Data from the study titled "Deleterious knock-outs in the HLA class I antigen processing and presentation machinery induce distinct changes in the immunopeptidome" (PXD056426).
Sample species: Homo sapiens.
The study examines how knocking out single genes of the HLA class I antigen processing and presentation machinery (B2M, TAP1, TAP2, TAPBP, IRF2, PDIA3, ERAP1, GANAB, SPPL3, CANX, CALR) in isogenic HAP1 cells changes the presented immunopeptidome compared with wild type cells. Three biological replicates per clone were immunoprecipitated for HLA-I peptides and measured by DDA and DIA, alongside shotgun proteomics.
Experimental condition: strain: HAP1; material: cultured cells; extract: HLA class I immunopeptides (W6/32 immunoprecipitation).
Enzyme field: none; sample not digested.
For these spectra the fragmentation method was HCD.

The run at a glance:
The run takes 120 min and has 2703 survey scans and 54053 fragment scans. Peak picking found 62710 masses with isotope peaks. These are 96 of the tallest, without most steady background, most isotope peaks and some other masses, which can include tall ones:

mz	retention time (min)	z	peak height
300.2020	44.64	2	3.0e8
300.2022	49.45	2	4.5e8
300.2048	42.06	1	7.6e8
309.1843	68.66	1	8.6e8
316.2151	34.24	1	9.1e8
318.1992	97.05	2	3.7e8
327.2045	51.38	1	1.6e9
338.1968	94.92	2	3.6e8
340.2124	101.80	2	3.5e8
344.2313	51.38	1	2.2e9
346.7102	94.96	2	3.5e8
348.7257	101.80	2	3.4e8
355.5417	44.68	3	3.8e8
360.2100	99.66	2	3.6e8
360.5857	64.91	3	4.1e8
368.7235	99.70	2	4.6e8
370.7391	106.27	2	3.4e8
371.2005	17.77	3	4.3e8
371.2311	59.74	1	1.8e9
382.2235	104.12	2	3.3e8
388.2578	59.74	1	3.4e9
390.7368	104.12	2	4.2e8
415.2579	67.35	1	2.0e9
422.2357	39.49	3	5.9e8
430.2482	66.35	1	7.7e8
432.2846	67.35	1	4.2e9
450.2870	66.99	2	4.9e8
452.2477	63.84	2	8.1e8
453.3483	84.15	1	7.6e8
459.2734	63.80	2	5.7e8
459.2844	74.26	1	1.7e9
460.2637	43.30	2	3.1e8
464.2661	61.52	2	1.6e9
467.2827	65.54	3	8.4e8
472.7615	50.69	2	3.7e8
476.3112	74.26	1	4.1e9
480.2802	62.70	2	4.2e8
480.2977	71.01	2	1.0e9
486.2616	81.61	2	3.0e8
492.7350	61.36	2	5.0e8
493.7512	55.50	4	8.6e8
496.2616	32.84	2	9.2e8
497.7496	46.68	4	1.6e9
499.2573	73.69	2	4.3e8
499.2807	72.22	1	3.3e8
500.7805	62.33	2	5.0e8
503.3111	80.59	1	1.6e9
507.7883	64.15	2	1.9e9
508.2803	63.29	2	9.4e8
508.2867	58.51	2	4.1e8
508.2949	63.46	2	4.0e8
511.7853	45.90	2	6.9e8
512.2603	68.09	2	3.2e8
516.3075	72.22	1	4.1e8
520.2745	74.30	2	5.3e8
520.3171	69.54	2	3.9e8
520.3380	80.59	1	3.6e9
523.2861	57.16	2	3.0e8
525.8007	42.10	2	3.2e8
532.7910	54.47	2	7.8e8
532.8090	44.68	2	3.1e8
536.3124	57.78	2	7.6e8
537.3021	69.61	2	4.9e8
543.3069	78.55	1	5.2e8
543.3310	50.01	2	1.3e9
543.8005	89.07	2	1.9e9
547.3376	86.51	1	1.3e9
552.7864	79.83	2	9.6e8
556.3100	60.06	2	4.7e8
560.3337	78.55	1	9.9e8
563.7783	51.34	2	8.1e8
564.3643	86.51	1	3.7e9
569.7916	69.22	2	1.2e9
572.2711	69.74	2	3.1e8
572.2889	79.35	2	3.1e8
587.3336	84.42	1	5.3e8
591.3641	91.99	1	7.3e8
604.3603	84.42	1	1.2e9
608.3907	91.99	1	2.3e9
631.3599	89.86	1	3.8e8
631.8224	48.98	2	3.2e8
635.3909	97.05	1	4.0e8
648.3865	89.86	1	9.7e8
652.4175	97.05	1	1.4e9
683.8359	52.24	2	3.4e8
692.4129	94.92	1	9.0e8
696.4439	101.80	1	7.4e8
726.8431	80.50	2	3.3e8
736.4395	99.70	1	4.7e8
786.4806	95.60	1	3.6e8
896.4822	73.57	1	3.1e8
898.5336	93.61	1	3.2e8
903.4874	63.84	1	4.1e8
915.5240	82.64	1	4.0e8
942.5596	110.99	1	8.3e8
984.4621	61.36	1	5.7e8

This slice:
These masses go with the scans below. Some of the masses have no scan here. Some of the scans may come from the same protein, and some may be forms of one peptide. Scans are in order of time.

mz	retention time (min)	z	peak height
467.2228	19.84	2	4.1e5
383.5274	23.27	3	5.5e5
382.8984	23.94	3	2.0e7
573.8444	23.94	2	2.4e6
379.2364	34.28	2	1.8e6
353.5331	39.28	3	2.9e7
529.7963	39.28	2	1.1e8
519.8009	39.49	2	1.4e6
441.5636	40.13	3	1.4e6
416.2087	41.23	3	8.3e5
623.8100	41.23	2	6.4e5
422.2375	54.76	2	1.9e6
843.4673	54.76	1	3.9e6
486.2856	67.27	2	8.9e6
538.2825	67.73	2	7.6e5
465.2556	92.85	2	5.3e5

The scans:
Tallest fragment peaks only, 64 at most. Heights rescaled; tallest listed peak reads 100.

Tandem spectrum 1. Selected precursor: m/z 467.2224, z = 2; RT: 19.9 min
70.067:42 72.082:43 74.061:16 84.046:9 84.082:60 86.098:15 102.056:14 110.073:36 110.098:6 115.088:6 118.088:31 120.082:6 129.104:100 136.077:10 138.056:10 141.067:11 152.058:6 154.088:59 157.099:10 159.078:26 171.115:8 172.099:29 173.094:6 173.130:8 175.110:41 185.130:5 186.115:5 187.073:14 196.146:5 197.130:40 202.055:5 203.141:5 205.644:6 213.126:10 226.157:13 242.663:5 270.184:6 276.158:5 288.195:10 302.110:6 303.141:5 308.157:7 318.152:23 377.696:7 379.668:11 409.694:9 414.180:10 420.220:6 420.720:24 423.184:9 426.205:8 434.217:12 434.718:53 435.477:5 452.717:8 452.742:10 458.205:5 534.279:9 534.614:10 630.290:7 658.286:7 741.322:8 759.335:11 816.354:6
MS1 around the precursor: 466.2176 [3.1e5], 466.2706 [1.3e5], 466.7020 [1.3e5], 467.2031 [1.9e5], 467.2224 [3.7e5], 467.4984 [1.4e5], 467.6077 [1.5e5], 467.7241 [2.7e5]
Candidate sequences:
* GEDREATGV (99%)
Protein: Transcription elongation factor SPT5 (SUPT5H, O00267)
Annotated peaks:
- 72.082: immonium V
- 74.061: immonium T
- 84.046: immonium E-H2O
- 102.056: immonium E
- 118.088: y1+
- 157.099: y2-H2O+
- 159.078: a2+
- 175.110: y2+
- 187.073: b2+
- 276.158: y3+
- 458.205: b4+
- 630.290: a6+
- 658.286: b6+
- 741.322: b7-H2O+
- 759.335: b7+
- 816.354: b8+

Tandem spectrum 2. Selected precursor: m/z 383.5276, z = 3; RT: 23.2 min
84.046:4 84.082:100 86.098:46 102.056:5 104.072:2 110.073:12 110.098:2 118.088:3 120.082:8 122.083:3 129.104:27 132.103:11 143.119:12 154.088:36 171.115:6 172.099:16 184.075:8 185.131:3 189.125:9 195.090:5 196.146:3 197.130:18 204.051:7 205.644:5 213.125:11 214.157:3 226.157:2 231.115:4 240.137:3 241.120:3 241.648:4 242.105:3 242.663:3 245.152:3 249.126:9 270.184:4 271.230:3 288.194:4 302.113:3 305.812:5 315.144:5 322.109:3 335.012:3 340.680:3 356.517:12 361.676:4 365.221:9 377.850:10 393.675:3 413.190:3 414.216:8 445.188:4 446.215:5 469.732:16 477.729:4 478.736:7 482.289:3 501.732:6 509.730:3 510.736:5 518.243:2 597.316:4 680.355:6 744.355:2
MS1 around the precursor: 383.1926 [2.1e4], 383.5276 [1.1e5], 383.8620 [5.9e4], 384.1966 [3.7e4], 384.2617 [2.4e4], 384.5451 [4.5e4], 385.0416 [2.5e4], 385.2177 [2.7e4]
Candidate sequences:
* KEFM(ox)DRHGI (99%)
Protein: Trifunctional purine biosynthetic protein adenosine-3 (GART, P22102)
Annotated peaks:
- 84.046: immonium E-H2O
- 84.082: immonium K-NH3
- 86.098: immonium L/I
- 102.056: immonium E
- 110.073: immonium H
- 120.082: immonium F
- 132.103: y1+
- 171.115: y2-H2O+
- 189.125: y2+
- 240.137: b2-H2O+
- 241.120: b2-NH3+
- 241.648: y4++
- 377.850: precursor-NH3+++
- 414.216: y7-CH4SO++
- 446.215: y7++
- 478.736: y8-CH4SO++
- 482.289: y4+
- 501.732: y8-H2O++
- 510.736: y8++
- 597.316: y5+
- 680.355: y6-CH4SO+
- 744.355: y6+

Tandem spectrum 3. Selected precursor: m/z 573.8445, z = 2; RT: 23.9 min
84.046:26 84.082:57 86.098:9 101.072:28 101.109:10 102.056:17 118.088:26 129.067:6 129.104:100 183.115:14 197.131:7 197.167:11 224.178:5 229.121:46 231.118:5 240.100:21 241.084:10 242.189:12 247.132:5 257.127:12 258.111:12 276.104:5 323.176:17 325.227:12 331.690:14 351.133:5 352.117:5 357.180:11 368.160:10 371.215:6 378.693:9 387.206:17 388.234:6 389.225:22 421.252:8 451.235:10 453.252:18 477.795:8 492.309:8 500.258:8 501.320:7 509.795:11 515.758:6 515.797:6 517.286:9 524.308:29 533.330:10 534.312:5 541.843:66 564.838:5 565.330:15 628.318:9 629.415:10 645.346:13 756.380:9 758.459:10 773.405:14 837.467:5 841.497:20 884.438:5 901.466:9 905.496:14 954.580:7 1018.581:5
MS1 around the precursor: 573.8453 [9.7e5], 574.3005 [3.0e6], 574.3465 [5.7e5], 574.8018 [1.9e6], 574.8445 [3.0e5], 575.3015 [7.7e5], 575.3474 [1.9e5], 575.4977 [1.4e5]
Candidate sequences:
* KIM(ox)EKIRNV (99%)
Protein: Schlafen family member 11 (SLFN11, Q7Z7L1) (or a close relative)
Annotated peaks:
- 84.046: immonium E-H2O
- 84.082: immonium K-NH3
- 86.098: immonium L/I
- 101.109: a1+
- 102.056: immonium E
- 118.088: y1+
- 224.178: b2-H2O+
- 242.189: b2+
- 325.227: b3-CH4SO+
- 371.215: b3-H2O+
- 388.234: y3+
- 389.225: b3+
- 421.252: y7-CH4SO++
- 453.252: y7++
- 477.795: y8-CH4SO++
- 500.258: b4-H2O+
- 501.320: y4+
- 509.795: y8++
- 541.843: precursor-CH4SO++
- 564.838: precursor-H2O++
- 565.330: precursor-NH3++
- 629.415: y5+
- 758.459: y6+
- 841.497: y7-CH4SO+
- 905.496: y7+
- 954.580: y8-CH4SO+
- 1018.581: y8+
Probable second peptide in the scan: KLM(ox)QQQQEV [z=2] - y2+ 247.132, b4+ 517.286, b5+ 645.346, b6+ 773.405, b7+ 901.466

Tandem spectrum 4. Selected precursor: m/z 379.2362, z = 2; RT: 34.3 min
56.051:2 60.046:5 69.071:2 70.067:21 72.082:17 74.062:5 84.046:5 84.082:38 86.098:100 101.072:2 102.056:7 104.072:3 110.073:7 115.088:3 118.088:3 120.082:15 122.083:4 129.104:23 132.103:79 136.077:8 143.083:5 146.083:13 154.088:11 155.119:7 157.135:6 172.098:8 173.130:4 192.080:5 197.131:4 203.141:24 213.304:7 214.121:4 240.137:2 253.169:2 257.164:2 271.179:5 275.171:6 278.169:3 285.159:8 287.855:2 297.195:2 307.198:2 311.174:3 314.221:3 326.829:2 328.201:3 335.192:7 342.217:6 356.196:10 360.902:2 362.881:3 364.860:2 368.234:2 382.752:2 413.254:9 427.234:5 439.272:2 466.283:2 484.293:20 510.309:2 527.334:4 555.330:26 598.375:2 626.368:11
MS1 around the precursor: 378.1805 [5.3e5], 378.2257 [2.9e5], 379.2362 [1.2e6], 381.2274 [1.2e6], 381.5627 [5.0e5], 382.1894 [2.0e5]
Candidate sequences:
* KAAAAAAAL (99%)
Protein: Large ribosomal subunit protein uL4 (RPL4, P36578)
Annotated peaks:
- 84.082: immonium K-NH3
- 86.098: immonium L/I
- 115.088: AA-CO internal
- 132.103: y1+
- 143.083: AA internal
- 203.141: y2+
- 214.121: AAA internal
- 253.169: b3-H2O+
- 271.179: b3+
- 278.169: b7++
- 285.159: AAAA internal
- 314.221: a4+
- 342.217: b4+
- 413.254: b5+
- 466.283: b6-H2O+
- 484.293: b6+
- 527.334: a7+
- 555.330: b7+
- 598.375: a8+
- 626.368: b8+

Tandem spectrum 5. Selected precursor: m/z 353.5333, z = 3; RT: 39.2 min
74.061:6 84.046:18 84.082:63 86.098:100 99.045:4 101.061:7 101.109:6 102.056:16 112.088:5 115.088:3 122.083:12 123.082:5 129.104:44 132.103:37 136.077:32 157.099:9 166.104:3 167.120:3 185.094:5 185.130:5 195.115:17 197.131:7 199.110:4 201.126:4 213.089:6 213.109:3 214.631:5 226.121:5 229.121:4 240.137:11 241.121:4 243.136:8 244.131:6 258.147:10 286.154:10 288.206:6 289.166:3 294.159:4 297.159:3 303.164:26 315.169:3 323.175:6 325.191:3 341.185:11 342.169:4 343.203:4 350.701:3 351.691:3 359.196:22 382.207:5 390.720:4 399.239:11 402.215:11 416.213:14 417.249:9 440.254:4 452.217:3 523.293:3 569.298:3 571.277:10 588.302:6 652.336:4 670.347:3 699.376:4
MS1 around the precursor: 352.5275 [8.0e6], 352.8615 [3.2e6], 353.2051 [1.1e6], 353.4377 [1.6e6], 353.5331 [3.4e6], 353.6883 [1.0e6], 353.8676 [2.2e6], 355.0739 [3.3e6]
Candidate sequences:
* KETPDKVEL (99%)
Protein: Periodic tryptophan protein 1 homolog (PWP1, Q13610)
Annotated peaks:
- 74.061: immonium T
- 84.046: immonium E-H2O
- 84.082: immonium K-NH3
- 86.098: immonium L/I
- 101.109: a1+
- 102.056: immonium E
- 132.103: y1+
- 240.137: b2-H2O+
- 241.121: b2-NH3+
- 243.136: y2-H2O+
- 258.147: b2+
- 341.185: b3-H2O+
- 342.169: b3-NH3+
- 343.203: DKV internal
- 350.701: y6++
- 359.196: b3+
- 390.720: b7-H2O++
- 440.254: PDKV internal
- 569.298: PDKVE internal
- 571.277: b5+
- 699.376: b6+

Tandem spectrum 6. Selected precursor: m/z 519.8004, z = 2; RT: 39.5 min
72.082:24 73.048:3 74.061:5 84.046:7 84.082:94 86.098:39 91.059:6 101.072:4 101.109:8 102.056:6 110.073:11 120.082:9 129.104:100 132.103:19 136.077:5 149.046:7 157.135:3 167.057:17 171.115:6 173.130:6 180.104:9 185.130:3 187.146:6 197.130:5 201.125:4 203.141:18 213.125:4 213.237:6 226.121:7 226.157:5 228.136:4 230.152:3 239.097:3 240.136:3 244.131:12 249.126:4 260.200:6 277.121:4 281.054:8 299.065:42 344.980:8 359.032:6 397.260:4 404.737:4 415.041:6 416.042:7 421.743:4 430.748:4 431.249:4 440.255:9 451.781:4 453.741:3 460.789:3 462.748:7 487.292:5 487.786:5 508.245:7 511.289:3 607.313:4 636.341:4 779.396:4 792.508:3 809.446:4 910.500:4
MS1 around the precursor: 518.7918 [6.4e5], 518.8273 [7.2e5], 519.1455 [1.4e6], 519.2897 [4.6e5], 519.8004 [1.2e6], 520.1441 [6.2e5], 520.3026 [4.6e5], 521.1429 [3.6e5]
Candidate sequences:
* KTYDKTVAL (99%)
Protein: 26S proteasome non-ATPase regulatory subunit 6 (PSMD6, Q15008)
Annotated peaks:
- 72.082: immonium V
- 74.061: immonium T
- 84.082: immonium K-NH3
- 86.098: immonium L/I
- 101.109: a1+
- 132.103: y1+
- 136.077: immonium Y
- 185.130: y2-H2O+
- 203.141: y2+
- 213.125: b2-NH3+
- 230.152: b2+
- 508.245: b4+
- 511.289: precursor-NH3++
- 636.341: b5+
- 809.446: y7+
- 910.500: y8+

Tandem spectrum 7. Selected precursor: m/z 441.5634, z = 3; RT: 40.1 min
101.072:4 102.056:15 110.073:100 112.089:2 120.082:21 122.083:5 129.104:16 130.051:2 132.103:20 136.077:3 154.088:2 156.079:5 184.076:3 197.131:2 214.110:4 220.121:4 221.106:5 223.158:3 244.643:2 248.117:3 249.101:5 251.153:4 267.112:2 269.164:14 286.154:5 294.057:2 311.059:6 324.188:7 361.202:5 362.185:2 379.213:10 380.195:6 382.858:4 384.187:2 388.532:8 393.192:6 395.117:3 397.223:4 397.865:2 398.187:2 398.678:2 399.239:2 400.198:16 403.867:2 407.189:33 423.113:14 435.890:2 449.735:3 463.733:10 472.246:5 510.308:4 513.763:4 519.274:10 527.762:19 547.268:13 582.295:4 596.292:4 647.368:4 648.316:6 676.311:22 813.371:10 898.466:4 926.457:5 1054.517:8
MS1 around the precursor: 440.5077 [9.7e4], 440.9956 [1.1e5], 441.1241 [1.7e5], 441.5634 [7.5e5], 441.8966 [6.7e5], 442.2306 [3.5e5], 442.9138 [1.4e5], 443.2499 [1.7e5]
Candidate sequences:
* RENFEHIQHI (99%)
Protein: Schlafen family member 11 (SLFN11, Q7Z7L1)
Annotated peaks:
- 101.072: immonium Q
- 102.056: immonium E
- 110.073: immonium H
- 112.089: immonium R-NH3
- 120.082: immonium F
- 132.103: y1+
- 249.101: EH-H2O internal
- 251.153: y2-H2O+
- 267.112: EH internal
- 269.164: y2+
- 286.154: b2+
- 324.188: y5++
- 379.213: y3-H2O+
- 380.195: y3-NH3+
- 397.223: y3+
- 398.187: b6-H2O++
- 398.678: b6-NH3++
- 400.198: b3+
- 407.189: b6++
- 435.890: precursor-NH3+++
- 463.733: b7++
- 510.308: y4+
- 519.274: a4+
- 527.762: b8++
- 547.268: b4+
- 596.292: b9++
- 647.368: y5+
- 648.316: a5+
- 676.311: b5+
- 813.371: b6+
- 898.466: a7+
- 926.457: b7+
- 1054.517: b8+

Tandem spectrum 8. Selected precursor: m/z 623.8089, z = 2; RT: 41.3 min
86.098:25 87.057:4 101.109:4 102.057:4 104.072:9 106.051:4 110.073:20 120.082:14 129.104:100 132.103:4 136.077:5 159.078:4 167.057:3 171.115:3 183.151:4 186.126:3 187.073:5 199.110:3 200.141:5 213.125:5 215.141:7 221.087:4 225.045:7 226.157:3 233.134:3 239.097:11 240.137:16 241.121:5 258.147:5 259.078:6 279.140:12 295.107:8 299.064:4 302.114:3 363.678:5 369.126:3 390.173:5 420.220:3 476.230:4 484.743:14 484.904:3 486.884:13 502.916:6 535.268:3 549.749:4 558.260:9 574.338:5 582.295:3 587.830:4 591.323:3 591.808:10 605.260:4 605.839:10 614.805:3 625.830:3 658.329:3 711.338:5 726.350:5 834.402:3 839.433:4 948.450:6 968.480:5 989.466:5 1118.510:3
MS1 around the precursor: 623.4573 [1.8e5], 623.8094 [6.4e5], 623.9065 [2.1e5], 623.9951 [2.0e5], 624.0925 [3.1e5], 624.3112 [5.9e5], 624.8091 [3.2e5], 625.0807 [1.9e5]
Candidate sequences:
* KETETHLEM(ox)L (99%)
Protein: MORC family CW-type zinc finger protein 4 (MORC4, Q8TE76)
Annotated peaks:
- 86.098: immonium L/I
- 101.109: a1+
- 102.057: immonium E
- 110.073: immonium H
- 132.103: y1+
- 215.141: y2-CH4SO+
- 240.137: b2-H2O+
- 241.121: b2-NH3+
- 258.147: b2+
- 279.140: y2+
- 363.678: b6++
- 390.173: y3-H2O+
- 420.220: b7++
- 476.230: b8-NH3++
- 484.743: b8++
- 549.749: b9-NH3++
- 558.260: b9++
- 591.808: precursor-CH4SO++
- 614.805: precursor-H2O++
- 658.329: y5+
- 726.350: b6+
- 839.433: b7+
- 968.480: b8+
- 989.466: y8+
- 1118.510: y9+

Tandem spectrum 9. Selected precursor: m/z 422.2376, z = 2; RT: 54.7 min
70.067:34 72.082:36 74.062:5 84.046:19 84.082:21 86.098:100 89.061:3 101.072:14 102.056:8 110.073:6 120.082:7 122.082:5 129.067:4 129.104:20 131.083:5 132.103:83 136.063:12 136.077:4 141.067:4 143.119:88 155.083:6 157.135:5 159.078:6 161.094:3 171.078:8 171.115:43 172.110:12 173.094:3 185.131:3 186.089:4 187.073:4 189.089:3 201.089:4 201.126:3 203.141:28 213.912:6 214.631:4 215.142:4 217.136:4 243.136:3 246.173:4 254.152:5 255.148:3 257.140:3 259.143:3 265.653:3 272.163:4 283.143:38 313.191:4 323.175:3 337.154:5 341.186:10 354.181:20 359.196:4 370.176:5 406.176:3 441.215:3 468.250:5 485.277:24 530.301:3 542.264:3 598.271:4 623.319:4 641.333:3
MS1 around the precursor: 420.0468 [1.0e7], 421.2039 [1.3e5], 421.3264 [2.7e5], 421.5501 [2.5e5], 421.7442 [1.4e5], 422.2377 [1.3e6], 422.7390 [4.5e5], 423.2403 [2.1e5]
Candidate sequences:
* AVTSPGQAL (99%)
Protein: ATPase family AAA domain-containing protein 2 (ATAD2, Q6PL18)
Annotated peaks:
- 70.067: immonium P
- 72.082: immonium V
- 74.062: immonium T
- 84.046: immonium Q-NH3
- 86.098: immonium L/I
- 101.072: immonium Q
- 132.103: y1+
- 143.119: a2+
- 155.083: PG internal
- 161.094: TS-CO internal
- 171.078: TS-H2O internal
- 171.115: b2+
- 185.131: y2-H2O+
- 186.089: GQ internal
- 189.089: TS internal
- 201.126: VT internal
- 203.141: y2+
- 254.152: b3-H2O+
- 272.163: b3+
- 283.143: PGQ internal
- 313.191: y3-H2O+
- 341.186: b4-H2O+
- 354.181: PGQA internal
- 359.196: b4+
- 370.176: SPGQ internal
- 468.250: y5-NH3+
- 485.277: y5+
- 623.319: b7-H2O+
- 641.333: b7+

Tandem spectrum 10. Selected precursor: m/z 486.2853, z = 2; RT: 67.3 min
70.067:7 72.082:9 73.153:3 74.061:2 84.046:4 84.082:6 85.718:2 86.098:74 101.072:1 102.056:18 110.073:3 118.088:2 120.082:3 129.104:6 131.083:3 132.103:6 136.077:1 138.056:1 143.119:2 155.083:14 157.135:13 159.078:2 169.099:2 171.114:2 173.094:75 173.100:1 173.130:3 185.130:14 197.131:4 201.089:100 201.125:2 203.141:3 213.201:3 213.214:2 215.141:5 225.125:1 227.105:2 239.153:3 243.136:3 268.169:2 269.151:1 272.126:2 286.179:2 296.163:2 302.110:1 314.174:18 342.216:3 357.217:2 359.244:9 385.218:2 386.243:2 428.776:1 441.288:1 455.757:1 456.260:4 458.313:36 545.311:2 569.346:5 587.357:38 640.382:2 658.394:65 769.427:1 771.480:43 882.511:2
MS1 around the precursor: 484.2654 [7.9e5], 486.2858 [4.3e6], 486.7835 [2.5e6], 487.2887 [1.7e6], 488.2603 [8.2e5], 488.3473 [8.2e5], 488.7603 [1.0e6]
Candidate sequences:
* AELAEVRAL (99%)
Protein: Centromere protein P (CENPP, Q6IPU0)
Annotated peaks:
- 72.082: immonium V
- 84.046: immonium E-H2O
- 86.098: immonium L/I
- 102.056: immonium E
- 132.103: y1+
- 173.094: a2+
- 185.130: y2-H2O+
- 201.089: b2+
- 203.141: y2+
- 215.141: EL-CO internal
- 225.125: EL-H2O internal
- 243.136: EL internal
- 286.179: a3+
- 296.163: b3-H2O+
- 314.174: b3+
- 342.216: y3-NH3+
- 359.244: y3+
- 385.218: EVR internal
- 386.243: y7++
- 441.288: y4-NH3+
- 456.260: AEVR internal
- 458.313: y4+
- 569.346: y5-H2O+
- 587.357: y5+
- 640.382: y6-H2O+
- 658.394: y6+
- 769.427: b7+
- 771.480: y7+
- 882.511: y8-H2O+

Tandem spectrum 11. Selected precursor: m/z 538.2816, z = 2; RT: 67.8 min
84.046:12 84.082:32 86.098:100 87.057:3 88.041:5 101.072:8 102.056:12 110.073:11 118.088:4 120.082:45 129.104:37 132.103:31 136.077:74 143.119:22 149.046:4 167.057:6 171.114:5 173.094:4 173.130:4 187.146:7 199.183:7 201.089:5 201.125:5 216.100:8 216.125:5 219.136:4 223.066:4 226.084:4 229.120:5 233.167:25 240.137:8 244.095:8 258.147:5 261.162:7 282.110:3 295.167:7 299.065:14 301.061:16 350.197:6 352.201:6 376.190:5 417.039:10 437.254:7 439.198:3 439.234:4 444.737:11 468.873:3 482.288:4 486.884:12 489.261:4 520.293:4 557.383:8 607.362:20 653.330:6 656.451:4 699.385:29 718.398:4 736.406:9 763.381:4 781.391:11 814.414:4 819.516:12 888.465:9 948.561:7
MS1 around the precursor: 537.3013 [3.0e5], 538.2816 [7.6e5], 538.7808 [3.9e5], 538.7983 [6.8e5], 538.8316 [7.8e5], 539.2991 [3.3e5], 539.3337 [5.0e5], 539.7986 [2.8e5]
Candidate sequences:
* TLHSVDQYL (99%)
Protein: U6 snRNA-associated Sm-like protein LSm2 (LSM2, Q9Y333)
Annotated peaks:
- 84.046: immonium Q-NH3
- 86.098: immonium L/I
- 88.041: immonium D
- 101.072: immonium Q
- 110.073: immonium H
- 132.103: y1+
- 136.077: immonium Y
- 187.146: a2+
- 295.167: y2+
- 352.201: b3+
- 437.254: LHSV internal
- 439.198: HSVD internal
- 439.234: b4+
- 520.293: b5-H2O+
- 653.330: b6+
- 763.381: b7-H2O+
- 781.391: b7+
Probable second peptide in the scan: KEYVGIVRL [z=2] - b2+ 258.147, y5+ 557.383, y6+ 656.451, y7+ 819.516, y8+ 948.561

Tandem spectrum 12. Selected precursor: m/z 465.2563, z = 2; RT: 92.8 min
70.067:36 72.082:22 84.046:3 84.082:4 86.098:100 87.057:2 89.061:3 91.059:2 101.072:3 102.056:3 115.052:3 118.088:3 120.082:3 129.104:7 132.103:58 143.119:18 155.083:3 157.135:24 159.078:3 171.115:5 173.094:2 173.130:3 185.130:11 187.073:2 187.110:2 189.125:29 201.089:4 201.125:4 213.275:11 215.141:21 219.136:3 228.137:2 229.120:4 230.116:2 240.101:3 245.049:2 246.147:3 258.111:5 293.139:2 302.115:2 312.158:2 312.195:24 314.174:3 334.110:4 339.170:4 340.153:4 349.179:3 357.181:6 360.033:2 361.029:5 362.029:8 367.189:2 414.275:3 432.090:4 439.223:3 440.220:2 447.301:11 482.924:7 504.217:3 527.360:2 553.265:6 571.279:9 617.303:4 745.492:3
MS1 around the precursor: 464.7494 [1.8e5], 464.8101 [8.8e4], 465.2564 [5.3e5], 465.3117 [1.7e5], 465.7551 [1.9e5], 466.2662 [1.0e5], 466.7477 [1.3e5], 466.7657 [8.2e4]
Candidate sequences:
* QEVVDLGGL (99%)
Protein: Armadillo repeat-containing protein 6 (ARMC6, Q6NXE6)
Annotated peaks:
- 72.082: immonium V
- 84.046: immonium E-H2O
- 86.098: immonium L/I
- 87.057: GG-CO internal
- 101.072: a1+
- 102.056: immonium E
- 115.052: GG internal
- 132.103: y1+
- 171.115: y2-H2O+
- 189.125: y2+
- 201.125: EV-CO internal
- 228.137: y3-H2O+
- 229.120: EV internal
- 230.116: a2+
- 240.101: b2-H2O+
- 246.147: y3+
- 258.111: b2+
- 314.174: VVD internal
- 339.170: b3-H2O+
- 340.153: b3-NH3+
- 357.181: b3+
- 439.223: b4-NH3+
- 553.265: b5-H2O+
- 571.279: b5+

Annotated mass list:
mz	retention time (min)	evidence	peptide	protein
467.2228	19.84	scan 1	GEDREATGV	SUPT5H
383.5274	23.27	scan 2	KEFM(ox)DRHGI	GART
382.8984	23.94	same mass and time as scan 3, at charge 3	KIM(ox)EKIRNV	SLFN11 (or a close relative)
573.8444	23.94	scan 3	KIM(ox)EKIRNV	SLFN11 (or a close relative)
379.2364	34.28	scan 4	KAAAAAAAL	RPL4
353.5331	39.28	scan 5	KETPDKVEL	PWP1
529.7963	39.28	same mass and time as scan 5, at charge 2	KETPDKVEL	PWP1
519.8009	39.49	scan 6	KTYDKTVAL	PSMD6
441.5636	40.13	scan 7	RENFEHIQHI	SLFN11
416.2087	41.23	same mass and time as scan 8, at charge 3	KETETHLEM(ox)L	MORC4
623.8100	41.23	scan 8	KETETHLEM(ox)L	MORC4
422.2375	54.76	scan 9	AVTSPGQAL	ATAD2
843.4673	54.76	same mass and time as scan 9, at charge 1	AVTSPGQAL	ATAD2
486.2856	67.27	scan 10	AELAEVRAL	CENPP
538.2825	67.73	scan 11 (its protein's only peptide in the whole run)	TLHSVDQYL	LSM2 (rests on one peptide)
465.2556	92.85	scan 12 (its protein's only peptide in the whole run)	QEVVDLGGL	ARMC6 (rests on one peptide)

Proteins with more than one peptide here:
- Scans 3 and 7: 2 peptides of Schlafen family member 11 (SLFN11, Q7Z7L1). These scans cover residues 611-619 and 656-665 of its 901 residues. 1 of the peptides could also come from a close relative.